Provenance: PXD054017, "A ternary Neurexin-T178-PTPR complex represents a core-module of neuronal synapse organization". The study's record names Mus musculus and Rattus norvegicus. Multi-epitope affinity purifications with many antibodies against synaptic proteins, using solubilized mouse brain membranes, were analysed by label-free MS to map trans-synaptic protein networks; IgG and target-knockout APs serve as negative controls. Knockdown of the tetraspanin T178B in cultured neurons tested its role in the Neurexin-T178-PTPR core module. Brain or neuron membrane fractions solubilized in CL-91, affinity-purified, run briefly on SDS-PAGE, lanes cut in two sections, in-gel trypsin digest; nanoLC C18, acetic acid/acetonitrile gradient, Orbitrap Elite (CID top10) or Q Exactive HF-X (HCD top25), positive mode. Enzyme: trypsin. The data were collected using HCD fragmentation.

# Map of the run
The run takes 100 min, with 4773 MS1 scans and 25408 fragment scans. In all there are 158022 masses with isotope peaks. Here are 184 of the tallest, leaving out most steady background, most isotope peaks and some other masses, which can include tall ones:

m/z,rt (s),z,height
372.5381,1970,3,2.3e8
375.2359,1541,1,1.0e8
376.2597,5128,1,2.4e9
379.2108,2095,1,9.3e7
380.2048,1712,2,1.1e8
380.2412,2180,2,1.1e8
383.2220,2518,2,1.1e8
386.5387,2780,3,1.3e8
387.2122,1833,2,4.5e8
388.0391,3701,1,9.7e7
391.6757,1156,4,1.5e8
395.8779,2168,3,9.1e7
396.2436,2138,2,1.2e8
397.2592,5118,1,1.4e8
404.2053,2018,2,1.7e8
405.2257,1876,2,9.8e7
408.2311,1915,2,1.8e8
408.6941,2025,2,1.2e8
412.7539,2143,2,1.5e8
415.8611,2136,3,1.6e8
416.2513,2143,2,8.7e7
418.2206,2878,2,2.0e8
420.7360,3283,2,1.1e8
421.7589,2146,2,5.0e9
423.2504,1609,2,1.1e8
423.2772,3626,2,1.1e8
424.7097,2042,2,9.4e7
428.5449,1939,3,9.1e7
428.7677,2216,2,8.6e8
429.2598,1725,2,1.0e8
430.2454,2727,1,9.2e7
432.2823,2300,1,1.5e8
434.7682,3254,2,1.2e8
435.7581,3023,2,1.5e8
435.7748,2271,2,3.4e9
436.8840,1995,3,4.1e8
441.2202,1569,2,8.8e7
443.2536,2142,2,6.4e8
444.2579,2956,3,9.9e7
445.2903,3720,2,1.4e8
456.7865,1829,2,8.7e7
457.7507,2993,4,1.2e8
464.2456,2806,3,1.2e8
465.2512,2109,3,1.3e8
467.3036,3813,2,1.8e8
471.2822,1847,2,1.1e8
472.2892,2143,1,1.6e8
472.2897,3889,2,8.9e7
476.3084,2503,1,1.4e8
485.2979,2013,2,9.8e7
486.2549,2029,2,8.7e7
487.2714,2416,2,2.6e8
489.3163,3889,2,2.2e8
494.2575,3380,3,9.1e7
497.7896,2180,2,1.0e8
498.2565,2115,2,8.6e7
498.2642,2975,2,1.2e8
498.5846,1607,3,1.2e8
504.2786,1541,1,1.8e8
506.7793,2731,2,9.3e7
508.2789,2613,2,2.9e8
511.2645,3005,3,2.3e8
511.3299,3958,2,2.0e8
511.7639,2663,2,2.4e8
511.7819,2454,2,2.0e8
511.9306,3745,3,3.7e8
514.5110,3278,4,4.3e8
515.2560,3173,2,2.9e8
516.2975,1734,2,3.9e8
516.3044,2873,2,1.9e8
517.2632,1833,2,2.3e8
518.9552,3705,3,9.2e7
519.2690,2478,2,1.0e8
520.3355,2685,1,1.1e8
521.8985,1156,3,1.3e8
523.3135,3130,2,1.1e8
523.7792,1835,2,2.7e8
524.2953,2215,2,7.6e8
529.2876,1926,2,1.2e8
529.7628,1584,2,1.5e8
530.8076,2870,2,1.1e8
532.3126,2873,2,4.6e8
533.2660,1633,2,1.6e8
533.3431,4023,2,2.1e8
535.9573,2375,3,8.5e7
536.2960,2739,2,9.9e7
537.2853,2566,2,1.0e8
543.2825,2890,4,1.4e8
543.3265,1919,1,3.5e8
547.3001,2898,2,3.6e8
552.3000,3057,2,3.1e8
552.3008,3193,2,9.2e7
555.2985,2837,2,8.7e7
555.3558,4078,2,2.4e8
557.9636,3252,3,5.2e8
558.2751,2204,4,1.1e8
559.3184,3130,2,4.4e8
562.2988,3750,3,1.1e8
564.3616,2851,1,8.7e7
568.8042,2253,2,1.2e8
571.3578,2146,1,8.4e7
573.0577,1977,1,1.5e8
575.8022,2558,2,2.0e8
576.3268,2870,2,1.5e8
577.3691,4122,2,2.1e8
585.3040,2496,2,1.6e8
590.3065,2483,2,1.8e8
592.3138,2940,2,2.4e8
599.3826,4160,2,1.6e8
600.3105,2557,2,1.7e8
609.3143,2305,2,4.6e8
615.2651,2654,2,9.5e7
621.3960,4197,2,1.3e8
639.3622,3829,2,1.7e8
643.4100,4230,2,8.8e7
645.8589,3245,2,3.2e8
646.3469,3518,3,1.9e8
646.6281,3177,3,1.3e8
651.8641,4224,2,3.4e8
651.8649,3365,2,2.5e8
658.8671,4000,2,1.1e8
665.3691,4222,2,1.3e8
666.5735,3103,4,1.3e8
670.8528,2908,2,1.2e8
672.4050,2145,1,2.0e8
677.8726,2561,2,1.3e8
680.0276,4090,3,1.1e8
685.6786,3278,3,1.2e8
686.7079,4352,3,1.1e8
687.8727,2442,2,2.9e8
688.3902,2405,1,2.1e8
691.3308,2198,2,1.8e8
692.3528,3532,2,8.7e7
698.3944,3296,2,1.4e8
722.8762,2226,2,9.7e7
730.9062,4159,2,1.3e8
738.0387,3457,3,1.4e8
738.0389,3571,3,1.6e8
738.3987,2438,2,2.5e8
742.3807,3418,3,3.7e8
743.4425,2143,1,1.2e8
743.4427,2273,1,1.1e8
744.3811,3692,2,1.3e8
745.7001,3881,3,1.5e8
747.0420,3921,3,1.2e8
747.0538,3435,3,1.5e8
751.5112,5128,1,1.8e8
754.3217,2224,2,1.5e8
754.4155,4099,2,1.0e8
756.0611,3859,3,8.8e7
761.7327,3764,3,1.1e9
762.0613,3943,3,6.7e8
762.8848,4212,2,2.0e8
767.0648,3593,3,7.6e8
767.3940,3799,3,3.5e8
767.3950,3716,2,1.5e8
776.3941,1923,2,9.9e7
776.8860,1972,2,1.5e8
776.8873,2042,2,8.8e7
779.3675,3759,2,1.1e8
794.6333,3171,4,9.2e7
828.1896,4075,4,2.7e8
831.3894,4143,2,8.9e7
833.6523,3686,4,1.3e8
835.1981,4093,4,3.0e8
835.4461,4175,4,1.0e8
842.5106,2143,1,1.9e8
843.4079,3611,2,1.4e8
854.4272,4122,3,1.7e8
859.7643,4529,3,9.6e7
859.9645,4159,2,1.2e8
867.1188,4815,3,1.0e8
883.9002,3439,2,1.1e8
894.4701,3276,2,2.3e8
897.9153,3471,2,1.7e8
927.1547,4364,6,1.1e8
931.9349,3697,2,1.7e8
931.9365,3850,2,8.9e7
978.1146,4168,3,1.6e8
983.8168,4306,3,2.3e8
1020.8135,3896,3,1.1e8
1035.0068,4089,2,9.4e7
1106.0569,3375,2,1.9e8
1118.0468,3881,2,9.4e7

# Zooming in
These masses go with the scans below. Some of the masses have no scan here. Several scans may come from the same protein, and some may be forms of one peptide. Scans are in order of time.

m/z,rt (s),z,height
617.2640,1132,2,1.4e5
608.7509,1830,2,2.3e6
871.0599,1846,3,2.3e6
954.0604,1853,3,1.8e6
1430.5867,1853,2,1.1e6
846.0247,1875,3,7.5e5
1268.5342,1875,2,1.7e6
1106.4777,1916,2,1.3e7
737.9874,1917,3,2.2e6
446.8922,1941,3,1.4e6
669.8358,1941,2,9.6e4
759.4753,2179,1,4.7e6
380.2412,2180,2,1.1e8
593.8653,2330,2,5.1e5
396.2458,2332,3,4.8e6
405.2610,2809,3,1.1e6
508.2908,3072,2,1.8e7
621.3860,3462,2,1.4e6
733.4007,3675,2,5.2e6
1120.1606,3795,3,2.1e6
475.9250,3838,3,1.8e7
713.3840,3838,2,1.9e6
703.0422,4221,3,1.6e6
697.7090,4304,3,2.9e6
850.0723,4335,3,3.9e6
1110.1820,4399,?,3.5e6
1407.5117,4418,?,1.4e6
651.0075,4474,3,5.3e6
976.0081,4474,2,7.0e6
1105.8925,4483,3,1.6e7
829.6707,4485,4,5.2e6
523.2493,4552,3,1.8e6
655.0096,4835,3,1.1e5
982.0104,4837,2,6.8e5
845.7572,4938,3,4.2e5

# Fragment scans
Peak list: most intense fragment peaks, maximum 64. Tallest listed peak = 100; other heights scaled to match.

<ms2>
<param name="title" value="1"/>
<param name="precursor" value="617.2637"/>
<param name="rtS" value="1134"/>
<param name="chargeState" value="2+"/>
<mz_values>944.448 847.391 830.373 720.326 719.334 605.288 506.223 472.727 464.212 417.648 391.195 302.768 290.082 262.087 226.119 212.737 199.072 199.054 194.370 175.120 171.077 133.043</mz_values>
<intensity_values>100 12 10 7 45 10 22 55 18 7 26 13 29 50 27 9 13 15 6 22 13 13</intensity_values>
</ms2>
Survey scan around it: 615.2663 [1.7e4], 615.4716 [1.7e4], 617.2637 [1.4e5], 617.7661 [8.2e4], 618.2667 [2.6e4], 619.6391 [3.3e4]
Proposed peptide: C(+57.02)EPQNVDSER
ID confidence: 99%
Alternative assignments: none found
Peak identities: 175.120 -> y1; 391.195 -> y3; 506.223 -> y4; 605.288 -> y5; 719.334 -> y6; 847.391 -> y7; 944.448 -> y8; 472.727 -> y8++; 290.082 -> b2; 830.373 -> y7-NH3; 464.212 -> y8-NH3++; 133.043 -> a1; 262.087 -> a2; 226.119 -> internal-PQ

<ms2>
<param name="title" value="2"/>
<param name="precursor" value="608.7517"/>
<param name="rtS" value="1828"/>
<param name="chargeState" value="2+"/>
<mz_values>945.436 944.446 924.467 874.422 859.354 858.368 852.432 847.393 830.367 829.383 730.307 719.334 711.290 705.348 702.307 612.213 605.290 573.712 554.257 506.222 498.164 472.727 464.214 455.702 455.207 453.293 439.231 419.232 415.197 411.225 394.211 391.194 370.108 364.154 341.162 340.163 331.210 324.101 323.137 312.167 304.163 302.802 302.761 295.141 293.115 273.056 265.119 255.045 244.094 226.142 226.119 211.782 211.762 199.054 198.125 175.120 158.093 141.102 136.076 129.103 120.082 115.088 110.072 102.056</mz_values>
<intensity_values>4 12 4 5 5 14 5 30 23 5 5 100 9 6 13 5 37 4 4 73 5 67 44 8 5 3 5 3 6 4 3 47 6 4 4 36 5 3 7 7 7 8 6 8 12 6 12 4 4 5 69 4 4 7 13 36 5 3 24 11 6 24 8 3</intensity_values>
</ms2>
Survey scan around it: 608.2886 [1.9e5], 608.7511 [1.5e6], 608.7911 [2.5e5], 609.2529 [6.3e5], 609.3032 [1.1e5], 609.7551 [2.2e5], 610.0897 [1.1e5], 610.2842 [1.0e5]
Against scan 1, the neutral mass is about 17.02 Da lighter. Shared peaks include that scan's y1, y3, y4, y5, y6, y7, y8 and y8++. Moved by the same mass: that scan's b2 to 273.056.
Proposed peptide: C(+39.99)EPQNVDSER
ID confidence: 75%
Alternative assignments: none found
Peak identities: 175.120 -> y1; 304.163 -> y2; 391.194 -> y3; 506.222 -> y4; 605.290 -> y5; 719.334 -> y6; 847.393 -> y7; 944.446 -> y8; 472.727 -> y8++; 273.056 -> b2; 370.108 -> b3; 498.164 -> b4; 612.213 -> b5; 158.093 -> y1-NH3; 702.307 -> y6-NH3; 829.383 -> y7-H2O; 830.367 -> y7-NH3; 415.197 -> y7-H2O++; 464.214 -> y8-NH3++; 255.045 -> b2-H2O; 198.125 -> internal-PQ-CO; 226.119 -> internal-PQ; 340.163 -> internal-PQN; 439.231 -> internal-PQNV; 554.257 -> internal-PQNVD; 102.056 -> immonium E

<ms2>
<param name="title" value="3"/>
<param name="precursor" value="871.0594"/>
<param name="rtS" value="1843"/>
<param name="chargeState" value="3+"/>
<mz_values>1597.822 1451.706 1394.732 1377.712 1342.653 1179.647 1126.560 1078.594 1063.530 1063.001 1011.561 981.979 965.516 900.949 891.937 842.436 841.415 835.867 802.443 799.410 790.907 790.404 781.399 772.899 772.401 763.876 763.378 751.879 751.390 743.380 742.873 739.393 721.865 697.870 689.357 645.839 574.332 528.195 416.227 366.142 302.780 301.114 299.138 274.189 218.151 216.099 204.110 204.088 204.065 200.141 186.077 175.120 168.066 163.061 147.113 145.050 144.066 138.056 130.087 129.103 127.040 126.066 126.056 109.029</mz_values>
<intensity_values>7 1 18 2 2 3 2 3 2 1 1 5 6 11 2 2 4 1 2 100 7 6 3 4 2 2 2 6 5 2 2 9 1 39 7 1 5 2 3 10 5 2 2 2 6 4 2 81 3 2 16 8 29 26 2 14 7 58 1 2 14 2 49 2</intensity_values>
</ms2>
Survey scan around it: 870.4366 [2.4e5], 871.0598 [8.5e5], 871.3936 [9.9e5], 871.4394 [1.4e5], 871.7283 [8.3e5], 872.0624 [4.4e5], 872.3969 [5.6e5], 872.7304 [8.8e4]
Proposed peptide: N(+1216.42)TTLYIDRAEAK
ID confidence: 90%
Alternative assignments: none found
Peak identities: 147.113 -> y1; 218.151 -> y2; 574.332 -> y5; 689.357 -> y6; 802.443 -> y7; 965.516 -> y8; 1078.594 -> y9; 1179.647 -> y10; 216.099 -> b2; 129.103 -> y1-H2O; 130.087 -> y1-NH3; 200.141 -> y2-H2O; 299.138 -> b3-H2O; 138.056 -> HexNAc fragment oxonium; 144.066 -> HexNAc fragment oxonium; 168.066 -> HexNAc-2H2O oxonium; 186.077 -> HexNAc-H2O oxonium; 204.088 -> HexNAc oxonium; 366.142 -> HexHexNAc oxonium; 528.195 -> Hex2HexNAc oxonium; 697.870 -> Y0++; 799.410 -> Y1++; 900.949 -> Y2++; 981.979 -> Y3++; 1063.001 -> Y4++; 1394.732 -> Y0; 1597.822 -> Y1

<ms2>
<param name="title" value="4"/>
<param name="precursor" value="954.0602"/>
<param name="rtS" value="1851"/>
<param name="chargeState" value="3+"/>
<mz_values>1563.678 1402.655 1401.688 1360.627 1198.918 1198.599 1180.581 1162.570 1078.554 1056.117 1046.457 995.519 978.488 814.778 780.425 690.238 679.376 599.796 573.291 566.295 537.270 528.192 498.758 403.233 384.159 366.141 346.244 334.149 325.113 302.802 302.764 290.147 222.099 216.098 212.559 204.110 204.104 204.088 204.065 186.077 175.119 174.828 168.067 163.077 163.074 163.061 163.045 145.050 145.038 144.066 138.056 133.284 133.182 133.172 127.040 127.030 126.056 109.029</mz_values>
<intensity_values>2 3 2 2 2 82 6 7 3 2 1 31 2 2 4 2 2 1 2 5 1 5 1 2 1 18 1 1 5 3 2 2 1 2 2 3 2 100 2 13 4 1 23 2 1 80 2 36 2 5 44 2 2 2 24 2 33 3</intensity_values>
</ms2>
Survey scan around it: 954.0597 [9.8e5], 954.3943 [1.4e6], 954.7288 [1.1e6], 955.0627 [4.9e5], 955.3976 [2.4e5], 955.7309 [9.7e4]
Proposed peptide: N(+1864.63)TTLYIDR
ID confidence: 90%
Alternative assignments: none found
Peak identities: 175.119 -> y1; 290.147 -> y2; 403.233 -> y3; 566.295 -> y4; 679.376 -> y5; 780.425 -> y6; 216.098 -> b2; 138.056 -> HexNAc fragment oxonium; 144.066 -> HexNAc fragment oxonium; 168.067 -> HexNAc-2H2O oxonium; 186.077 -> HexNAc-H2O oxonium; 204.088 -> HexNAc oxonium; 366.141 -> HexHexNAc oxonium; 528.192 -> Hex2HexNAc oxonium; 995.519 -> Y0; 1198.599 -> Y1; 1401.688 -> Y2

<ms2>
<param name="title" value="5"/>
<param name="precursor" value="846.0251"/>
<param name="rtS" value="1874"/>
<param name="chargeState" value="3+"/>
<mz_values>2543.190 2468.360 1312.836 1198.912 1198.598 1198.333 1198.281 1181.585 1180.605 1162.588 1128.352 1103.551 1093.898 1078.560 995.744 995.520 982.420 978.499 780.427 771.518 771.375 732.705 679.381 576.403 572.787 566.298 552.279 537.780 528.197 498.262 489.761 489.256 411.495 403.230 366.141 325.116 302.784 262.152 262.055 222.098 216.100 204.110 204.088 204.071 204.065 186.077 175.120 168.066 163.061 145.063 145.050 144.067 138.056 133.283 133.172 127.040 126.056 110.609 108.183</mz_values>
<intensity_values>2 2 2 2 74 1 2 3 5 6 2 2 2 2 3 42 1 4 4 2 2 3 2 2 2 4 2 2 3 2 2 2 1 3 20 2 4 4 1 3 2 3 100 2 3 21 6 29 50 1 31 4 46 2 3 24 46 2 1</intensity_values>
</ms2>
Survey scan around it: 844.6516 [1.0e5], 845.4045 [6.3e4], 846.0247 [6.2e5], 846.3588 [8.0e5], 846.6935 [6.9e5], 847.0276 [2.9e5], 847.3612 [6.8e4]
Proposed peptide: N(+1540.53)TTLYIDR
ID confidence: 90%
Alternative assignments: none found
Peak identities: 175.120 -> y1; 403.230 -> y3; 566.298 -> y4; 679.381 -> y5; 780.427 -> y6; 216.100 -> b2; 138.056 -> HexNAc fragment oxonium; 144.067 -> HexNAc fragment oxonium; 168.066 -> HexNAc-2H2O oxonium; 186.077 -> HexNAc-H2O oxonium; 204.088 -> HexNAc oxonium; 366.141 -> HexHexNAc oxonium; 498.262 -> Y0++; 528.197 -> Hex2HexNAc oxonium; 995.520 -> Y0; 1198.598 -> Y1

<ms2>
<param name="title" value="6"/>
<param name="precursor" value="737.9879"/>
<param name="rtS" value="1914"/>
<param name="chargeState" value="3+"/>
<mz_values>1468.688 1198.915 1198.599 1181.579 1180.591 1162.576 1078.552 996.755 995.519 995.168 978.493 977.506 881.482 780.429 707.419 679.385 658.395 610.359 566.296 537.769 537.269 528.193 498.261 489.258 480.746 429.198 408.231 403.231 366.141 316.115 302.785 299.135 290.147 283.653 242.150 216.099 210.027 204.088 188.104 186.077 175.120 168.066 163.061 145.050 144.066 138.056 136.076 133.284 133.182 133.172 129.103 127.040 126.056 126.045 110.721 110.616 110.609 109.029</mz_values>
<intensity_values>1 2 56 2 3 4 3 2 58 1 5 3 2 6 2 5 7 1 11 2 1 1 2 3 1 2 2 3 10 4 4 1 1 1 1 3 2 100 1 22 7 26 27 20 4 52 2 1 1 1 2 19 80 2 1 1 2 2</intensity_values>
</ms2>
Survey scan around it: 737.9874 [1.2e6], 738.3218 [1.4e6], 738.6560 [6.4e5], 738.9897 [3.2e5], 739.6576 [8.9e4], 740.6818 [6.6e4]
Proposed peptide: N(+1216.42)TTLYIDR
ID confidence: 90%
Alternative assignments: none found
Peak identities: 175.120 -> y1; 290.147 -> y2; 403.231 -> y3; 566.296 -> y4; 283.653 -> y4++; 679.385 -> y5; 780.429 -> y6; 881.482 -> y7; 216.099 -> b2; 299.135 -> b3-H2O; 188.104 -> a2; 138.056 -> HexNAc fragment oxonium; 144.066 -> HexNAc fragment oxonium; 168.066 -> HexNAc-2H2O oxonium; 186.077 -> HexNAc-H2O oxonium; 204.088 -> HexNAc oxonium; 366.141 -> HexHexNAc oxonium; 498.261 -> Y0++; 528.193 -> Hex2HexNAc oxonium; 995.519 -> Y0; 1198.599 -> Y1; 136.076 -> immonium Y

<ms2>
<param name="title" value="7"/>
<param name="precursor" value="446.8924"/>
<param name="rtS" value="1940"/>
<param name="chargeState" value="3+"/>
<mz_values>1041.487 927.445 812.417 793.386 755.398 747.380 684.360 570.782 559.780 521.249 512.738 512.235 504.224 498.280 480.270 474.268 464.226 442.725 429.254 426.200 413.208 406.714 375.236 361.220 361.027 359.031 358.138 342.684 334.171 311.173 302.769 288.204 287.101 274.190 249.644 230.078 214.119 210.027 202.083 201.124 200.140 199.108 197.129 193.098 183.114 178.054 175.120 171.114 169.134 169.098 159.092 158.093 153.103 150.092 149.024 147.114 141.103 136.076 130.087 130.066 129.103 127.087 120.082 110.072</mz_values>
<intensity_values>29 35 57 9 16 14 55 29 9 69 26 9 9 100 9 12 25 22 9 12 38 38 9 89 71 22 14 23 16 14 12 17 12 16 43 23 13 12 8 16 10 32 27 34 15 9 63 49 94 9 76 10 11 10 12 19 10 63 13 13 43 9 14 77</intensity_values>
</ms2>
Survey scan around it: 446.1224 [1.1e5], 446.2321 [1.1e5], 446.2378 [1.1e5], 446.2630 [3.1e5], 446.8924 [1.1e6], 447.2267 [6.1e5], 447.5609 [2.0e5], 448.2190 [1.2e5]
Proposed peptide: TPVNDGAWHSVR
ID confidence: 99%
Alternative assignments: none found
Peak identities: 175.120 -> y1; 274.190 -> y2; 361.220 -> y3; 498.280 -> y4; 249.644 -> y4++; 684.360 -> y5; 342.684 -> y5++; 755.398 -> y6; 812.417 -> y7; 406.714 -> y7++; 927.445 -> y8; 464.226 -> y8++; 1041.487 -> y9; 521.249 -> y9++; 570.782 -> y10++; 413.208 -> y11+++; 199.108 -> b2; 158.093 -> y1-NH3; 480.270 -> y4-H2O; 334.171 -> y5-NH3++; 512.738 -> y9-NH3++; 171.114 -> a2; 169.134 -> internal-PV-CO; 197.129 -> internal-PV; 202.083 -> internal-ND-CO; 214.119 -> internal-VN; 230.078 -> internal-ND; 287.101 -> internal-NDG; 311.173 -> internal-PVN; 358.138 -> internal-NDGA; 426.200 -> internal-PVND; 110.072 -> immonium H; 159.092 -> immonium W

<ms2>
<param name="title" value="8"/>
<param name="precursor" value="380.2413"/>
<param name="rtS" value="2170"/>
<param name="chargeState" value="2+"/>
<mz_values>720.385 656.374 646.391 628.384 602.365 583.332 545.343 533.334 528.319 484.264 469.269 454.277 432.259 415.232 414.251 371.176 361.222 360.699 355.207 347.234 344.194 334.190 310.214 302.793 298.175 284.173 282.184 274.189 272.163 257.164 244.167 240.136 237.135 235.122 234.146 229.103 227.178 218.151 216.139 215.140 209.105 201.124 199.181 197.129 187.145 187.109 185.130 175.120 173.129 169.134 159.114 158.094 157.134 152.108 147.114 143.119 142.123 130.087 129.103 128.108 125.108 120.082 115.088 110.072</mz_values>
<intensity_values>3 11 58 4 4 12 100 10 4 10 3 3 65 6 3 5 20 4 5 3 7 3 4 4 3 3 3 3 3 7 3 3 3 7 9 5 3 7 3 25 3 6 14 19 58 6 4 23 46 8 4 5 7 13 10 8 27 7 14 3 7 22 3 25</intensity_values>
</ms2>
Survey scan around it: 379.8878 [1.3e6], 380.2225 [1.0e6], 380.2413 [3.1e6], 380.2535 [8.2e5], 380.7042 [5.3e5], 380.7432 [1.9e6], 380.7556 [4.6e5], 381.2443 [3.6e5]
Proposed peptide: LTLASVR
ID confidence: 95%
Alternative assignments: ITLASVR (5%)
The I/L forms fit the peaks equally well.
Peak identities (first sequence): 175.120 -> y1; 274.189 -> y2; 361.222 -> y3; 432.259 -> y4; 545.343 -> y5; 646.391 -> y6; 215.140 -> b2; 158.094 -> y1-NH3; 257.164 -> y2-NH3; 344.194 -> y3-NH3; 414.251 -> y4-H2O; 415.232 -> y4-NH3; 528.319 -> y5-NH3; 628.384 -> y6-H2O; 197.129 -> b2-H2O; 310.214 -> b3-H2O; 187.145 -> a2; 157.134 -> internal-LA-CO; 159.114 -> internal-SV-CO; 185.130 -> internal-LA; 187.109 -> internal-SV; 272.163 -> internal-LAS

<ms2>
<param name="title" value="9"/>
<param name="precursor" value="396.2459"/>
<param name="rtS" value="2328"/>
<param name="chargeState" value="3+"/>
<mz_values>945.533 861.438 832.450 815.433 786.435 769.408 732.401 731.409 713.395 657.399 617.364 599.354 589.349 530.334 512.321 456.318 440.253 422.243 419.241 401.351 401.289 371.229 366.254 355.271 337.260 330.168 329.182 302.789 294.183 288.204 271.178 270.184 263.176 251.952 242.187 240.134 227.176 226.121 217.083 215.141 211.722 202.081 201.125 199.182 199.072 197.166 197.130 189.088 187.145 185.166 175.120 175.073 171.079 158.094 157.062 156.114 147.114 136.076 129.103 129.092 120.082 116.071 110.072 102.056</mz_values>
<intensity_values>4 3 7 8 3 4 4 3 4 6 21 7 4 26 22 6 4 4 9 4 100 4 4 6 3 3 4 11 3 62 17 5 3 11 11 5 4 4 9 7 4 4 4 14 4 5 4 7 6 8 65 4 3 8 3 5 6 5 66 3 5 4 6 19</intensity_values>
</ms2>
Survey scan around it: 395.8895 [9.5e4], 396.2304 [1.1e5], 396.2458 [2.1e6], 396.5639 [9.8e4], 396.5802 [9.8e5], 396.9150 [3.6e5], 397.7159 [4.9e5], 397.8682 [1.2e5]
Proposed peptide: LKLTNSEIIR
ID confidence: 98%
Alternative assignments: none found
Peak identities: 175.120 -> y1; 288.204 -> y2; 401.289 -> y3; 530.334 -> y4; 617.364 -> y5; 731.409 -> y6; 832.450 -> y7; 945.533 -> y8; 242.187 -> b2; 355.271 -> b3; 456.318 -> b4; 657.399 -> b6; 786.435 -> b7; 158.094 -> y1-NH3; 271.178 -> y2-NH3; 512.321 -> y4-H2O; 599.354 -> y5-H2O; 713.395 -> y6-H2O; 815.433 -> y7-NH3; 337.260 -> b3-H2O; 769.408 -> b7-NH3; 187.145 -> internal-LT-CO; 189.088 -> internal-SE-CO; 197.130 -> internal-LT-H2O; 199.072 -> internal-SE-H2O; 199.182 -> internal-II-CO; 215.141 -> internal-LT; 217.083 -> internal-SE; 227.176 -> internal-II; 329.182 -> internal-LTN; 330.168 -> internal-SEI; 102.056 -> immonium E

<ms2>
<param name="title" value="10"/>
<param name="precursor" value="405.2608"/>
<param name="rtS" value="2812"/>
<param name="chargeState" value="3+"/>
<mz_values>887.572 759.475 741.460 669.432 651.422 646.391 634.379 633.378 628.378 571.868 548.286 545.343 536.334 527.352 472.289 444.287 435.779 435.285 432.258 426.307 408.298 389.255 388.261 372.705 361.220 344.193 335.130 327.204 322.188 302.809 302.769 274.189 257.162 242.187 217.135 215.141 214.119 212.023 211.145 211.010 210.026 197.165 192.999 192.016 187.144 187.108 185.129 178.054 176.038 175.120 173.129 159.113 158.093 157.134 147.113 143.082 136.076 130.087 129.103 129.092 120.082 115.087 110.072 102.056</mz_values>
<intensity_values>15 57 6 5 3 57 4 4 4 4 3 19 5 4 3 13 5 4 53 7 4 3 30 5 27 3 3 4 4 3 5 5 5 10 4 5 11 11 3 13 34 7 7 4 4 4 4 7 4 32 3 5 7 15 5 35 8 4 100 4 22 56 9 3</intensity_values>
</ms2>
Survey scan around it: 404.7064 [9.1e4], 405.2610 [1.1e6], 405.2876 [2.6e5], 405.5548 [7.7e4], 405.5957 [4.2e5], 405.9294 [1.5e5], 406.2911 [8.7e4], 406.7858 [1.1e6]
Compared with scan 8, this peptide measures about 454.29 Da heavier. Recurring here: that scan's y1, y2, y3, y4, y5 and y6. Shifted by that mass: that scan's b2 to 669.432 (b7 here).
Proposed peptide: AAALKLTLASVR
ID confidence: 99%
Alternative assignments: none found
Peak identities: 175.120 -> y1; 274.189 -> y2; 361.220 -> y3; 432.258 -> y4; 545.343 -> y5; 646.391 -> y6; 759.475 -> y7; 887.572 -> y8; 444.287 -> y8++; 571.868 -> y11++; 143.082 -> b2; 214.119 -> b3; 327.204 -> b4; 669.432 -> b7; 158.093 -> y1-NH3; 257.162 -> y2-NH3; 344.193 -> y3-NH3; 628.378 -> y6-H2O; 741.460 -> y7-H2O; 435.285 -> y8-H2O++; 435.779 -> y8-NH3++; 651.422 -> b7-H2O; 115.087 -> a2; 157.134 -> internal-AL-CO; 159.113 -> internal-SV-CO; 185.129 -> internal-AL; 187.108 -> internal-SV; 187.144 -> internal-LT-CO; 215.141 -> internal-LT; 242.187 -> internal-LK; 426.307 -> internal-ALKL

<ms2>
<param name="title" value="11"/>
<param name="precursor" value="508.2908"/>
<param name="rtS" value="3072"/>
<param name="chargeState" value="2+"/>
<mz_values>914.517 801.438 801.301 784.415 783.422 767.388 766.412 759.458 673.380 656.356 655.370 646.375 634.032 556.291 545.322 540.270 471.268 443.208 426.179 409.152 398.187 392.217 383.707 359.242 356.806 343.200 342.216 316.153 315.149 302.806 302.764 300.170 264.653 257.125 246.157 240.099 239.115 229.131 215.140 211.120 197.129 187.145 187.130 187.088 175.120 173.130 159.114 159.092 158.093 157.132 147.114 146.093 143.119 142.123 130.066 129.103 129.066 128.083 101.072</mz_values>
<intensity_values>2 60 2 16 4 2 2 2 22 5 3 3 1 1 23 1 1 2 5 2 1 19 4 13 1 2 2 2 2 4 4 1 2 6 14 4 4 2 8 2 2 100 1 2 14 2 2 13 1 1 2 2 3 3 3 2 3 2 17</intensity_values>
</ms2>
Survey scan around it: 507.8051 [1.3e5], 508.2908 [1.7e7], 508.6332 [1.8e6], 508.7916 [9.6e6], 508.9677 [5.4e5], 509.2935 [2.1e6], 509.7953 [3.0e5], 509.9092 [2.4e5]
Proposed peptide: TIQQWLAR
ID confidence: 99%
Alternative assignments: none found
Peak identities: 175.120 -> y1; 246.157 -> y2; 359.242 -> y3; 545.322 -> y4; 673.380 -> y5; 801.438 -> y6; 914.517 -> y7; 215.140 -> b2; 343.200 -> b3; 158.093 -> y1-NH3; 229.131 -> y2-NH3; 342.216 -> y3-NH3; 264.653 -> y4-NH3++; 656.356 -> y5-NH3; 784.415 -> y6-NH3; 197.129 -> b2-H2O; 187.145 -> a2; 257.125 -> internal-QQ; 300.170 -> internal-WL; 443.208 -> internal-QQW; 556.291 -> internal-IQQW; 101.072 -> immonium Q; 159.092 -> immonium W

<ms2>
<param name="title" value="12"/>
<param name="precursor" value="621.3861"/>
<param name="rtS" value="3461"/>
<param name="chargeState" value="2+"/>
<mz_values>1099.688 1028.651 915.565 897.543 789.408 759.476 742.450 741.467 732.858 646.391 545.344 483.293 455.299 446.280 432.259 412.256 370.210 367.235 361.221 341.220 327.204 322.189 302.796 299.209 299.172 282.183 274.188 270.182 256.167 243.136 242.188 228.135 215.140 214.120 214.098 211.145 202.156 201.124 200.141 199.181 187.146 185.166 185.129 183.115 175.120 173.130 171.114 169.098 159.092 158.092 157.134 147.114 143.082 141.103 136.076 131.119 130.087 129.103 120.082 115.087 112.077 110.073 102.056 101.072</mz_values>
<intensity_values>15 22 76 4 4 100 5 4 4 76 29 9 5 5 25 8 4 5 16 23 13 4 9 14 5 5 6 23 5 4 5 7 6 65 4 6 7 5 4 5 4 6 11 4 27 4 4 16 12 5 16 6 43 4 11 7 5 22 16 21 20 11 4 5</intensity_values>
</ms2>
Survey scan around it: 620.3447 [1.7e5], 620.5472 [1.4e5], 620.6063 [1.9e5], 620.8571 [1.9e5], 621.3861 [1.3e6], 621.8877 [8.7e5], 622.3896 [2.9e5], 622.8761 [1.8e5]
Compared with scan 10, this peptide measures about 28.00 Da heavier. The peaks in common include that scan's b4, y1, y2, y3, y4, y5, y6 and y7. Moved by the same mass: that scan's y8 to 915.565.
Proposed peptide: AAALK(+27.99)LTLASVR
ID confidence: 90%
Alternative assignments: none found
Peak identities: 175.120 -> y1; 274.188 -> y2; 361.221 -> y3; 432.259 -> y4; 545.344 -> y5; 646.391 -> y6; 759.476 -> y7; 915.565 -> y8; 1028.651 -> y9; 1099.688 -> y10; 143.082 -> b2; 214.120 -> b3; 327.204 -> b4; 483.293 -> b5; 158.092 -> y1-NH3; 741.467 -> y7-H2O; 742.450 -> y7-NH3; 115.087 -> a2; 299.209 -> a4; 455.299 -> a5; 157.134 -> internal-AL-CO; 185.129 -> internal-AL; 187.146 -> internal-LT-CO; 215.140 -> internal-LT; 242.188 -> internal-LK(+27.99)-CO; 256.167 -> internal-AAL; 270.182 -> internal-LK(+27.99); 341.220 -> internal-ALK(+27.99); 412.256 -> internal-AALK(+27.99)

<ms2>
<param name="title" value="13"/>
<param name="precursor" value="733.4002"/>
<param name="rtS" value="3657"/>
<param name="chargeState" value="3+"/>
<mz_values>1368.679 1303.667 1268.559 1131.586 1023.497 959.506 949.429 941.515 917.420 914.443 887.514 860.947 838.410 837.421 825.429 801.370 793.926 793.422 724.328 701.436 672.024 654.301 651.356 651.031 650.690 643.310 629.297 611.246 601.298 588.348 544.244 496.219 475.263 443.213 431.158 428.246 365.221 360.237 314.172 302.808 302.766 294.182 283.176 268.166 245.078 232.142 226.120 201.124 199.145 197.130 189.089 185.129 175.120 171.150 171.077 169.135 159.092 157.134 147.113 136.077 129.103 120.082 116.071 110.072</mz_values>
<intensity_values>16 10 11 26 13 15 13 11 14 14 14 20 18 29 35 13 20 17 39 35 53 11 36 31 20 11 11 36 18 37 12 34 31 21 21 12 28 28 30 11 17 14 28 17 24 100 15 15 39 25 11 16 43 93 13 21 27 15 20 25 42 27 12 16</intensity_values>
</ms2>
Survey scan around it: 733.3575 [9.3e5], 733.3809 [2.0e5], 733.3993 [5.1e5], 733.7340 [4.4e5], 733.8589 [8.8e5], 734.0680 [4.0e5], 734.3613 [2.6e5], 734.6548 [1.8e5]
Proposed peptide: LAPPVAPGKPQLDLFSC(+57.02)M(+15.99)LK
ID confidence: 90%
Alternative assignments: none found
Peak identities: 147.113 -> y1; 654.301 -> y5; 801.370 -> y6; 914.443 -> y7; 825.429 -> y14++; 860.947 -> y15++; 672.024 -> y18+++; 185.129 -> b2; 129.103 -> y1-H2O; 157.134 -> a2; 120.082 -> immonium F

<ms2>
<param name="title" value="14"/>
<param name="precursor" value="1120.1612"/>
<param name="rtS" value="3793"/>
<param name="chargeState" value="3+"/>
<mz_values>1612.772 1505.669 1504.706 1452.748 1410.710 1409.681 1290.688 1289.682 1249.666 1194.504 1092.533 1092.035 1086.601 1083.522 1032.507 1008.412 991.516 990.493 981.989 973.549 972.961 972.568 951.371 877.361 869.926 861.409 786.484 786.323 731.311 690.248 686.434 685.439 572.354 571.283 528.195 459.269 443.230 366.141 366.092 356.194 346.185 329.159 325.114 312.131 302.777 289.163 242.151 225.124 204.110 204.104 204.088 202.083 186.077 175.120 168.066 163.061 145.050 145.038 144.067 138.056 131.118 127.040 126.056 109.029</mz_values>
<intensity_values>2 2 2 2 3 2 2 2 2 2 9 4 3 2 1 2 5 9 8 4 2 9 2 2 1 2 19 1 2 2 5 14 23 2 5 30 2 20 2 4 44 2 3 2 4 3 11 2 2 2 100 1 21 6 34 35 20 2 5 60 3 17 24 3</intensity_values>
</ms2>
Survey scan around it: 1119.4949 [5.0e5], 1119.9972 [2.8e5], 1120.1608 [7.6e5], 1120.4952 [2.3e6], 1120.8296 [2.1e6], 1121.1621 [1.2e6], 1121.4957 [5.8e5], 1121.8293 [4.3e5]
Proposed peptide: LQNSQC(+57.02)YN(+1378.48)WTLLLGNR
ID confidence: 90%
Alternative assignments: none found
Peak identities: 175.120 -> y1; 289.163 -> y2; 346.185 -> y3; 459.269 -> y4; 572.354 -> y5; 685.439 -> y6; 786.484 -> y7; 972.568 -> y8; 1086.601 -> y9; 1249.666 -> y10; 869.926 -> y14++; 242.151 -> b2; 356.194 -> b3; 443.230 -> b4; 571.283 -> b5; 731.311 -> b6; 1008.412 -> b8; 1194.504 -> b9; 329.159 -> y3-NH3; 861.409 -> y14-NH3++; 225.124 -> b2-NH3; 877.361 -> b7-NH3; 1504.706 -> b12-NH3; 138.056 -> HexNAc fragment oxonium; 144.067 -> HexNAc fragment oxonium; 168.066 -> HexNAc-2H2O oxonium; 186.077 -> HexNAc-H2O oxonium; 204.088 -> HexNAc oxonium; 366.141 -> HexHexNAc oxonium; 528.195 -> Hex2HexNAc oxonium; 990.493 -> Y0++; 1092.035 -> Y1++; 202.083 -> internal-NS; 1092.533 -> Y1++ M+1

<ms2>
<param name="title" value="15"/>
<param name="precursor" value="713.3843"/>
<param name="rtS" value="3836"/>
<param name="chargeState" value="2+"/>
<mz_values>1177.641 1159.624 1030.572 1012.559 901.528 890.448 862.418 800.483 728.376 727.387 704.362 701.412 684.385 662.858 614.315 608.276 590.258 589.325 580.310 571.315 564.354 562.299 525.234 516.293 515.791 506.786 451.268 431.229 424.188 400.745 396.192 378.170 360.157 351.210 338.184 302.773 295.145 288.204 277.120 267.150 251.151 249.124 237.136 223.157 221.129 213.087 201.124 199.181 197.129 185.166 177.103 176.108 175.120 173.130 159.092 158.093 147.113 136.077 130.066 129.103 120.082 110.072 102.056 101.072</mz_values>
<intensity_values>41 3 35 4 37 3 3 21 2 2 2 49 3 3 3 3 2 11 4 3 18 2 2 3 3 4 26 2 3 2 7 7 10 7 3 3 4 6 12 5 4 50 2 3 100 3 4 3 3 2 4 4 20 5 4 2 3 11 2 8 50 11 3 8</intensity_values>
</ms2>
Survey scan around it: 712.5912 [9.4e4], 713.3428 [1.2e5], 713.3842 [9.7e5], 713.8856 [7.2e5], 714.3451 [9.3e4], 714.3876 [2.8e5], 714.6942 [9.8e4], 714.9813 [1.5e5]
Proposed peptide: TFFETVHIYLR
ID confidence: 99%
Alternative assignments: none found
Peak identities: 175.120 -> y1; 288.204 -> y2; 451.268 -> y3; 564.354 -> y4; 701.412 -> y5; 351.210 -> y5++; 800.483 -> y6; 400.745 -> y6++; 901.528 -> y7; 1030.572 -> y8; 515.791 -> y8++; 1177.641 -> y9; 589.325 -> y9++; 662.858 -> y10++; 249.124 -> b2; 396.192 -> b3; 525.234 -> b4; 862.418 -> b7; 158.093 -> y1-NH3; 684.385 -> y5-NH3; 1012.559 -> y8-H2O; 506.786 -> y8-H2O++; 1159.624 -> y9-H2O; 608.276 -> b5-H2O; 221.129 -> a2; 173.130 -> internal-TV-CO; 201.124 -> internal-TV; 223.157 -> internal-HI-CO; 237.136 -> internal-VH; 251.151 -> internal-HI; 267.150 -> internal-FF-CO; 277.120 -> internal-FE; 295.145 -> internal-FF; 338.184 -> internal-TVH; 360.157 -> internal-FET-H2O; 378.170 -> internal-FET; 424.188 -> internal-FFE; 102.056 -> immonium E; 110.072 -> immonium H; 120.082 -> immonium F; 136.077 -> immonium Y; 516.293 -> y8++ M+1

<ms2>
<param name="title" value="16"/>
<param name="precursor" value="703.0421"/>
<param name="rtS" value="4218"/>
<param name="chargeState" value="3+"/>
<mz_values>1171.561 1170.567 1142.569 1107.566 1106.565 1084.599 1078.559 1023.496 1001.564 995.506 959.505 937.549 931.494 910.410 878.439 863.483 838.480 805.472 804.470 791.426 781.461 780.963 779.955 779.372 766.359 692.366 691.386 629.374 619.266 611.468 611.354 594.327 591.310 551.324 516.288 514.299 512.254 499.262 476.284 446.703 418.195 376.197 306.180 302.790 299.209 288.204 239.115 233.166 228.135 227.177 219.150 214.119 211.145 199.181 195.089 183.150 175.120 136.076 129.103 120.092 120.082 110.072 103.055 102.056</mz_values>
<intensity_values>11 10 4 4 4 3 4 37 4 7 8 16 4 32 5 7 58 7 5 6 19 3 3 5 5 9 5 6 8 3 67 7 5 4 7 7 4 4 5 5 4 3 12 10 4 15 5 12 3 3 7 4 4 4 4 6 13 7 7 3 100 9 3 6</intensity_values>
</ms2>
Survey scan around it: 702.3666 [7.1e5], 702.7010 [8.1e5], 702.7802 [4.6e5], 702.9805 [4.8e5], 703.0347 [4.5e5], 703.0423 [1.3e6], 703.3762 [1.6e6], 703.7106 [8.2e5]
Proposed peptide: RDM(+15.99)TVFSGLFVGGLPPELR
ID confidence: 99%
Alternative assignments: none found
Peak identities: 175.120 -> y1; 288.204 -> y2; 514.299 -> y4; 611.354 -> y5; 306.180 -> y5++; 781.461 -> y7; 838.480 -> y8; 937.549 -> y9; 766.359 -> b6; 910.410 -> b8; 1023.496 -> b9; 512.254 -> b9++; 1170.567 -> b10; 594.327 -> y5-NH3; 418.195 -> b7-H2O++; 446.703 -> b8-H2O++; 959.505 -> b9-CH4SO; 1106.565 -> b10-CH4SO; 995.506 -> a9; 1142.569 -> a10; 183.150 -> internal-LP-CO; 211.145 -> internal-LP; 214.119 -> internal-VGG; 228.135 -> internal-GGL; 102.056 -> immonium E; 120.082 -> immonium F; 1107.566 -> b10-CH4SO M+1; 1171.561 -> b10 M+1

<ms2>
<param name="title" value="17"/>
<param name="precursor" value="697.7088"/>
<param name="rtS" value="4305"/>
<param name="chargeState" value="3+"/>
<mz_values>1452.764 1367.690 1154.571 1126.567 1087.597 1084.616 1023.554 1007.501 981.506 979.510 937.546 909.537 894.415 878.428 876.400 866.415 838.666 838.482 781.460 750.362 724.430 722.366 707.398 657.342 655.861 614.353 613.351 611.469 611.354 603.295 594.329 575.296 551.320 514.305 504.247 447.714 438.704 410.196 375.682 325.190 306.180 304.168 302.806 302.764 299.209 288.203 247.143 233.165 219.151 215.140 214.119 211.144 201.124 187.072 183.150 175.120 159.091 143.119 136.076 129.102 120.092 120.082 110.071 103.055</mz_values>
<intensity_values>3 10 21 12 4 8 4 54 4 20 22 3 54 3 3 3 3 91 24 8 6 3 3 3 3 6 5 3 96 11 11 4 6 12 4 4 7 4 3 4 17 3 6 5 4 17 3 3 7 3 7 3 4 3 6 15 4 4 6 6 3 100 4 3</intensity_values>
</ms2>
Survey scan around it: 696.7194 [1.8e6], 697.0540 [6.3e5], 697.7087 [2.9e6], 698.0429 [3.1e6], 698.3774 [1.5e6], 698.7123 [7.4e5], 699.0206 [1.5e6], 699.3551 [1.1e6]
Against scan 16, the neutral mass is about 16.00 Da lighter. The peaks in common include scan 16's y1, y2, y4, y5, y5++, y7, y8 and y9. Moved by the same mass, divided by the ion's charge: scan 16's b6 to 750.362, b8 to 894.415, b9 to 1007.501, b9++ to 504.247, b10 to 1154.571.
Proposed peptide: RDMTVFSGLFVGGLPPELR
ID confidence: 99%
Alternative assignments: none found
Peak identities: 175.120 -> y1; 288.203 -> y2; 514.305 -> y4; 611.354 -> y5; 306.180 -> y5++; 724.430 -> y6; 781.460 -> y7; 838.482 -> y8; 937.546 -> y9; 1084.616 -> y10; 603.295 -> b5; 750.362 -> b6; 375.682 -> b6++; 894.415 -> b8; 447.714 -> b8++; 1007.501 -> b9; 504.247 -> b9++; 1154.571 -> b10; 1367.690 -> b13; 594.329 -> y5-NH3; 410.196 -> b7-H2O++; 876.400 -> b8-H2O; 438.704 -> b8-H2O++; 575.296 -> a5; 722.366 -> a6; 866.415 -> a8; 979.510 -> a9; 1126.567 -> a10; 183.150 -> internal-LP-CO; 201.124 -> internal-TV; 211.144 -> internal-LP; 214.119 -> internal-VGG; 219.151 -> internal-VF-CO; 247.143 -> internal-VF; 304.168 -> internal-FVG; 325.190 -> internal-GGLP; 120.082 -> immonium F

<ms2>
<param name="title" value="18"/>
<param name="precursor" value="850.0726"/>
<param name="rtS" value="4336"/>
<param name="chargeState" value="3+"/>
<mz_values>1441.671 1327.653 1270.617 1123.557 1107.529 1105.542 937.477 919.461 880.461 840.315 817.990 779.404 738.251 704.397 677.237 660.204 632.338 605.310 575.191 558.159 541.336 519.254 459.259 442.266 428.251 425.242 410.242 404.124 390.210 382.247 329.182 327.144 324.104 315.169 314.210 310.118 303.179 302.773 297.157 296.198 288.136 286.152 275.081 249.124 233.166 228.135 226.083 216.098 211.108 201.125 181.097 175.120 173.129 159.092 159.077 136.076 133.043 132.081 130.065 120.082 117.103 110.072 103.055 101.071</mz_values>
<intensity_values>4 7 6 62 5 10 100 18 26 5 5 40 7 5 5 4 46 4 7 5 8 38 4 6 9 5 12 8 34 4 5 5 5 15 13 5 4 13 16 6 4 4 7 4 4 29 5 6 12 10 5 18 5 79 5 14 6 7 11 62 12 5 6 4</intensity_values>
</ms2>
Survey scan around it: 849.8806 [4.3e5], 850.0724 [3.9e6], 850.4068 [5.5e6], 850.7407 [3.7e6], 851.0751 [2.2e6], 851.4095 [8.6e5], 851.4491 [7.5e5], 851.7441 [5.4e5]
Proposed peptide: VQSLLYC(+57.02)NENGFWGTFLESQR
ID confidence: 99%
Alternative assignments: none found
Peak identities: 175.120 -> y1; 303.179 -> y2; 390.210 -> y3; 519.254 -> y4; 632.338 -> y5; 779.404 -> y6; 880.461 -> y7; 937.477 -> y8; 1123.557 -> y9; 1270.617 -> y10; 1327.653 -> y11; 1441.671 -> y12; 228.135 -> b2; 315.169 -> b3; 428.251 -> b4; 541.336 -> b5; 704.397 -> b6; 1107.529 -> b9; 286.152 -> y2-NH3; 919.461 -> y8-H2O; 1105.542 -> y9-H2O; 211.108 -> b2-NH3; 297.157 -> b3-H2O; 410.242 -> b4-H2O; 159.077 -> internal-GT; 173.129 -> internal-SL-CO; 201.125 -> internal-SL; 216.098 -> internal-QS; 249.124 -> internal-TF; 275.081 -> internal-C(+57.02)N; 296.198 -> internal-SLL-H2O; 314.210 -> internal-SLL; 324.104 -> internal-YC(+57.02); 329.182 -> internal-QSL; 404.124 -> internal-C(+57.02)NE; 442.266 -> internal-QSLL; 101.071 -> immonium Q; 120.082 -> immonium F; 133.043 -> immonium C(cam); 136.076 -> immonium Y; 159.092 -> immonium W

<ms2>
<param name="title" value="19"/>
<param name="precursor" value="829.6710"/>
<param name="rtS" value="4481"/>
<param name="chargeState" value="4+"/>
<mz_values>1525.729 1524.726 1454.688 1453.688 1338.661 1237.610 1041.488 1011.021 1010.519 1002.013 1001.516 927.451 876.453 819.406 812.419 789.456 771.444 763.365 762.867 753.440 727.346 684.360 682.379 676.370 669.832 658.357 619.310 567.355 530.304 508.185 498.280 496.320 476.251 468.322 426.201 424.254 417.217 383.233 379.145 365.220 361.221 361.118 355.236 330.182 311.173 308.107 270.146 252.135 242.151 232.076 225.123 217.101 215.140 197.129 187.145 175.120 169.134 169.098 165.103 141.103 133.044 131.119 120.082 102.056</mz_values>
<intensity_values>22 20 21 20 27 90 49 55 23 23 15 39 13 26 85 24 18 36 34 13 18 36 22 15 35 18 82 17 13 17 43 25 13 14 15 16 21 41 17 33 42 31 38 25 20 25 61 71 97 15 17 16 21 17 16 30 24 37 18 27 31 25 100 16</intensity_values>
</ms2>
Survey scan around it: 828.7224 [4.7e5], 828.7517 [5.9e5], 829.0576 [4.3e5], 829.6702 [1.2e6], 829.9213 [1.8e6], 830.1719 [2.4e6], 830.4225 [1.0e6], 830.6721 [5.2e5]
Against scan 7, this peptide measures about 1977.00 Da heavier. The peaks in common include that scan's y1, y3, y4, y5, y7, y8 and y9.
Proposed peptide: LQLSFSIFC(+57.02)AEPATLLADTPVNDGAWHSVR
ID confidence: 99%
Alternative assignments: none found
Peak identities: 175.120 -> y1; 361.221 -> y3; 498.280 -> y4; 684.360 -> y5; 812.419 -> y7; 927.451 -> y8; 1041.488 -> y9; 1237.610 -> y11; 619.310 -> y11++; 1338.661 -> y12; 669.832 -> y12++; 1453.688 -> y13; 727.346 -> y13++; 1524.726 -> y14; 762.867 -> y14++; 819.406 -> y15++; 1010.519 -> y19++; 242.151 -> b2; 355.236 -> b3; 676.370 -> b6; 789.456 -> b7; 1001.516 -> y19-H2O++; 1002.013 -> y19-NH3++; 225.123 -> b2-NH3; 424.254 -> b4-H2O; 658.357 -> b6-H2O; 771.444 -> b7-H2O; 141.103 -> internal-PA-CO; 169.098 -> internal-PA; 169.134 -> internal-PV-CO; 187.145 -> internal-TL-CO; 197.129 -> internal-PV; 215.140 -> internal-TL; 232.076 -> internal-C(+57.02)A; 252.135 -> internal-PAT-H2O; 270.146 -> internal-PAT; 308.107 -> internal-FC(+57.02); 311.173 -> internal-PVN; 361.118 -> internal-C(+57.02)AE; 379.145 -> internal-FC(+57.02)A; 383.233 -> internal-PATL; 426.201 -> internal-PVND; 476.251 -> internal-QLSF; 508.185 -> internal-FC(+57.02)AE; 567.355 -> internal-PATLLA; 102.056 -> immonium E; 120.082 -> immonium F; 133.044 -> immonium C(cam); 763.365 -> y14++ M+1; 1454.688 -> y13 M+1; 1525.729 -> y14 M+1

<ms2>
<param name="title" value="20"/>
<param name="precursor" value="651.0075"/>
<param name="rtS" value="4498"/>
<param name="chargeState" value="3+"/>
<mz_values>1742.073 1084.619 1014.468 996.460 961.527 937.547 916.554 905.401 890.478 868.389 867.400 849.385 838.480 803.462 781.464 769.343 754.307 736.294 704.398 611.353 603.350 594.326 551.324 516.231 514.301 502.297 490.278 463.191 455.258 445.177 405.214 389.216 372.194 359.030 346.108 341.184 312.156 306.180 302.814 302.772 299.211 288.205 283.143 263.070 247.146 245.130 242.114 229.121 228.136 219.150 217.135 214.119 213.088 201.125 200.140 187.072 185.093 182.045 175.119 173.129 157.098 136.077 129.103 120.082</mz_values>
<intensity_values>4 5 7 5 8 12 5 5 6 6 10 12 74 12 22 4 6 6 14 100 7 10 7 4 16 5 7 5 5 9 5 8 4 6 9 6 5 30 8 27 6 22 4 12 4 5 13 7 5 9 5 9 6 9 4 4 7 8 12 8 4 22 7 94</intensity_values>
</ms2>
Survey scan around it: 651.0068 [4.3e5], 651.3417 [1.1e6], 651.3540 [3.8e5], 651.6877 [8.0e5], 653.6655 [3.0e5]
Against scan 16, this peptide measures about 156.10 Da lighter. Shared peaks include scan 16's y1, y2, y4, y5, y5++, y7, y8 and y9. Moved by the same mass: scan 16's b8 to 754.307 (b7 here), b9 to 867.400 (b8 here), b10 to 1014.468 (b9 here).
Proposed peptide: DM(+15.99)TVFSGLFVGGLPPELR
ID confidence: 99%
Alternative assignments: none found
Peak identities: 175.119 -> y1; 288.205 -> y2; 514.301 -> y4; 611.353 -> y5; 306.180 -> y5++; 781.464 -> y7; 838.480 -> y8; 937.547 -> y9; 1084.619 -> y10; 263.070 -> b2; 463.191 -> b4; 754.307 -> b7; 867.400 -> b8; 1014.468 -> b9; 594.326 -> y5-NH3; 346.108 -> b3-H2O; 445.177 -> b4-H2O; 736.294 -> b7-H2O; 849.385 -> b8-H2O; 996.460 -> b9-H2O; 129.103 -> internal-VG-CO; 157.098 -> internal-VG; 173.129 -> internal-TV-CO; 201.125 -> internal-TV; 214.119 -> internal-VGG; 219.150 -> internal-VF-CO; 228.136 -> internal-GGL; 247.146 -> internal-VF; 405.214 -> internal-FSGL; 120.082 -> immonium F

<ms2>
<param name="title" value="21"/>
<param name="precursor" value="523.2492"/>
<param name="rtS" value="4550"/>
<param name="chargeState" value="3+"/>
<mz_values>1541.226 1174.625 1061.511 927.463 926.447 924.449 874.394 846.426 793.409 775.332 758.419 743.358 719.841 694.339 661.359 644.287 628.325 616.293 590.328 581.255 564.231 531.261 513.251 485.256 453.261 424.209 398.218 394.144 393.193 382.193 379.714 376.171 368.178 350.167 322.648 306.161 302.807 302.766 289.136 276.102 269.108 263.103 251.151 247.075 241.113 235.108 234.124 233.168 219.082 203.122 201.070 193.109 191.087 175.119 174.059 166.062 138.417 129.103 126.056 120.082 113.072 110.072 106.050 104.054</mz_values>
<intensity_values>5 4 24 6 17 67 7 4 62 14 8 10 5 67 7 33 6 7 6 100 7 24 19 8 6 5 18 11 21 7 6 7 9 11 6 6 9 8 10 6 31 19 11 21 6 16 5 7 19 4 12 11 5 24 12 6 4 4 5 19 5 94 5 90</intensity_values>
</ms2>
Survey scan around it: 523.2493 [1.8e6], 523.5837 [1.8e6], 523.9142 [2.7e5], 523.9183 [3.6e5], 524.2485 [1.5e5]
Proposed peptide: MDFIHMVIGMSMR
ID confidence: 99%
Alternative assignments: none found
Peak identities: 175.119 -> y1; 306.161 -> y2; 393.193 -> y3; 581.255 -> y5; 694.339 -> y6; 793.409 -> y7; 924.449 -> y8; 1061.511 -> y9; 531.261 -> y9++; 247.075 -> b2; 394.144 -> b3; 644.287 -> b5; 322.648 -> b5++; 775.332 -> b6; 874.394 -> b7; 289.136 -> y2-NH3; 376.171 -> y3-NH3; 564.231 -> y5-NH3; 219.082 -> a2; 616.293 -> a5; 235.108 -> internal-DF-CO; 241.113 -> internal-HM-CO; 251.151 -> internal-IH; 263.103 -> internal-DF; 269.108 -> internal-HM; 276.102 -> internal-GMS; 368.178 -> internal-HMV; 382.193 -> internal-IHM; 398.218 -> internal-FIH; 513.251 -> internal-DFIH; 104.054 -> immonium M; 110.072 -> immonium H; 120.082 -> immonium F

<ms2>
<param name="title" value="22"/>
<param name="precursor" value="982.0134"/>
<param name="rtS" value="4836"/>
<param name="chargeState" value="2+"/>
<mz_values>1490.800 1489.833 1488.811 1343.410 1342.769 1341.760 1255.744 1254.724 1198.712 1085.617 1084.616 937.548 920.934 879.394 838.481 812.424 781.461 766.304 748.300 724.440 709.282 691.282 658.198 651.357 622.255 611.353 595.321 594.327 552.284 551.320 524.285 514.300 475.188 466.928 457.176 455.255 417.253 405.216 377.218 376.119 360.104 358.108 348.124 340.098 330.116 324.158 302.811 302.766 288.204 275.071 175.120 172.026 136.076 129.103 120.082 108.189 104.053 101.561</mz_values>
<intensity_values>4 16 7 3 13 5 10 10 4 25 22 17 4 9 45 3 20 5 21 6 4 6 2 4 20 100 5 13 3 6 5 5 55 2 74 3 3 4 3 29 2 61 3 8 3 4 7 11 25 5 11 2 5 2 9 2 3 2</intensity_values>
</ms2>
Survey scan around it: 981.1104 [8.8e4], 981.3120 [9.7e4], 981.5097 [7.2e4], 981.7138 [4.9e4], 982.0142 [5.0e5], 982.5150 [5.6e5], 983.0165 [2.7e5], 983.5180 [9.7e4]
Compared with scan 20, this peptide measures about 12.01 Da heavier. Recurring here: that scan's y1, y2, y4, y5, y7, y8, y9 and y10. Shifted by that mass: scan 20's b7 to 766.304, b8 to 879.394.
Proposed peptide: (+27.99)-DMTVFSGLFVGGLPPELR
ID confidence: 90%
Alternative assignments: none found
Peak identities: 175.120 -> y1; 288.204 -> y2; 417.253 -> y3; 514.300 -> y4; 611.353 -> y5; 724.440 -> y6; 781.461 -> y7; 838.481 -> y8; 937.548 -> y9; 1084.616 -> y10; 1254.724 -> y12; 1341.760 -> y13; 1488.811 -> y14; 275.071 -> b2; 376.119 -> b3; 475.188 -> b4; 622.255 -> b5; 709.282 -> b6; 766.304 -> b7; 879.394 -> b8; 594.327 -> y5-NH3; 358.108 -> b3-H2O; 457.176 -> b4-H2O; 691.282 -> b6-H2O; 748.300 -> b7-H2O; 348.124 -> a3; 324.158 -> internal-PPE; 405.216 -> internal-FSGL; 104.053 -> immonium M; 120.082 -> immonium F; 1085.617 -> y10 M+1

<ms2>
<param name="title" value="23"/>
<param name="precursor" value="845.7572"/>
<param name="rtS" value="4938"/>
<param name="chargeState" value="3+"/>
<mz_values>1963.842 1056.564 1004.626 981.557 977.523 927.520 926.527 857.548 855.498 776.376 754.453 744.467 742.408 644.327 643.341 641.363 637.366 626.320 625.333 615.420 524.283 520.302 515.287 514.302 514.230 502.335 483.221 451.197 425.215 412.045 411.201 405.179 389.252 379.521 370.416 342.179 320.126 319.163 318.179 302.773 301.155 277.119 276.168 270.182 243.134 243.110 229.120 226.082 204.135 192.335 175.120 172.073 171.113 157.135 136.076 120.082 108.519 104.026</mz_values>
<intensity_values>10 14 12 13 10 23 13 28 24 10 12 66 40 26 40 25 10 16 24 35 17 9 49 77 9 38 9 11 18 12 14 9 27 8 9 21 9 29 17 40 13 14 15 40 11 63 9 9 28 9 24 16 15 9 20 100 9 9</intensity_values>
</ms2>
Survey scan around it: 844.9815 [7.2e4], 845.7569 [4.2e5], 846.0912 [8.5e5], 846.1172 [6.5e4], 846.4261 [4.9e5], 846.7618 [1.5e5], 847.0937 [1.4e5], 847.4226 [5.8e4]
Proposed peptide: GLVLYFDDEGFC(+57.02)DFLELILTR
ID confidence: 99%
Alternative assignments: none found
Peak identities: 175.120 -> y1; 276.168 -> y2; 389.252 -> y3; 502.335 -> y4; 615.420 -> y5; 744.467 -> y6; 857.548 -> y7; 1004.626 -> y8; 171.113 -> b2; 270.182 -> b3; 120.082 -> immonium F; 136.076 -> immonium Y

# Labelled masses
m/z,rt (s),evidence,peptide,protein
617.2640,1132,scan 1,C(+57.02)EPQNVDSER,Brinp1
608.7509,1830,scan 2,C(+39.99)EPQNVDSER (uncertain),"Brinp1, if the peptide is right"
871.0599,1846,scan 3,N(+1216.42)TTLYIDRAEAK,Nrxn1
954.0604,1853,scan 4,N(+1864.63)TTLYIDR,Nrxn1
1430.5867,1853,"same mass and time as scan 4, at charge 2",N(+1864.63)TTLYIDR,Nrxn1
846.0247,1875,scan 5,N(+1540.53)TTLYIDR,Nrxn1
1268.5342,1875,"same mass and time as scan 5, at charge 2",N(+1540.53)TTLYIDR,Nrxn1
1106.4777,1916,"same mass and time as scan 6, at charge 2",N(+1216.42)TTLYIDR,Nrxn1
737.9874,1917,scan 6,N(+1216.42)TTLYIDR,Nrxn1
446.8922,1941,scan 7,TPVNDGAWHSVR,Nrxn1
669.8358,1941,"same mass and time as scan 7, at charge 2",TPVNDGAWHSVR,Nrxn1
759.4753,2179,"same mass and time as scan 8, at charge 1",LTLASVR,Nrxn1
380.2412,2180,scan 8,LTLASVR,Nrxn1
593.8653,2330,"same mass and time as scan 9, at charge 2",LKLTNSEIIR,Brinp1
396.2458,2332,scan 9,LKLTNSEIIR,Brinp1
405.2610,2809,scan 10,AAALKLTLASVR,Nrxn1
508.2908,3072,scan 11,TIQQWLAR,Brinp1
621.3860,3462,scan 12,AAALK(+27.99)LTLASVR,Nrxn1
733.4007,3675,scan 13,LAPPVAPGKPQLDLFSC(+57.02)M(+15.99)LK,Brinp1
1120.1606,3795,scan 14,LQNSQC(+57.02)YN(+1378.48)WTLLLGNR,Brinp1
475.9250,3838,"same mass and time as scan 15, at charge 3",TFFETVHIYLR,Brinp1 (or a close relative)
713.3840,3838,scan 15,TFFETVHIYLR,Brinp1 (or a close relative)
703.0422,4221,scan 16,RDM(+15.99)TVFSGLFVGGLPPELR,Nrxn1
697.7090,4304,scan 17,RDMTVFSGLFVGGLPPELR,Nrxn1
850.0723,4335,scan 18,VQSLLYC(+57.02)NENGFWGTFLESQR,Brinp1
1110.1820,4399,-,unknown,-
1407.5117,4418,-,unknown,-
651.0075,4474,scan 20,DM(+15.99)TVFSGLFVGGLPPELR,Nrxn1
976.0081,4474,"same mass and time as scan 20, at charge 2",DM(+15.99)TVFSGLFVGGLPPELR,Nrxn1
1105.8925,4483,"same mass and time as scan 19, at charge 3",LQLSFSIFC(+57.02)AEPATLLADTPVNDGAWHSVR,Nrxn1
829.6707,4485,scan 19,LQLSFSIFC(+57.02)AEPATLLADTPVNDGAWHSVR,Nrxn1
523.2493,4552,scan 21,MDFIHMVIGMSMR,Brinp1
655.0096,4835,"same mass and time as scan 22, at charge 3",(+27.99)-DMTVFSGLFVGGLPPELR,Nrxn1
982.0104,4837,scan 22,(+27.99)-DMTVFSGLFVGGLPPELR,Nrxn1
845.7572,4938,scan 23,GLVLYFDDEGFC(+57.02)DFLELILTR,Nrxn1

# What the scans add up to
- Scans 1, 9, 11, 13, 14, 15, 18 and 21: 8 peptides of BMP/retinoic acid-inducible neural-specific protein 1 (Brinp1, Q920P3, Mus musculus). These scans cover residues 383-411, 461-470, 535-547, 592-607, 610-620, 705-724 and 727-736 of its 760 residues. 1 of the peptides could also come from a close relative. Scan 2 may belong here too.
- Scans 3, 4, 5, 6, 7, 8, 10, 12, 16, 17, 19, 20, 22 and 23: 9 peptides of Neurexin-1 (Nrxn1, Q63372, Rattus norvegicus). These scans cover residues 65-85, 89-118, 125-136 and 145-175 of its 1530 residues.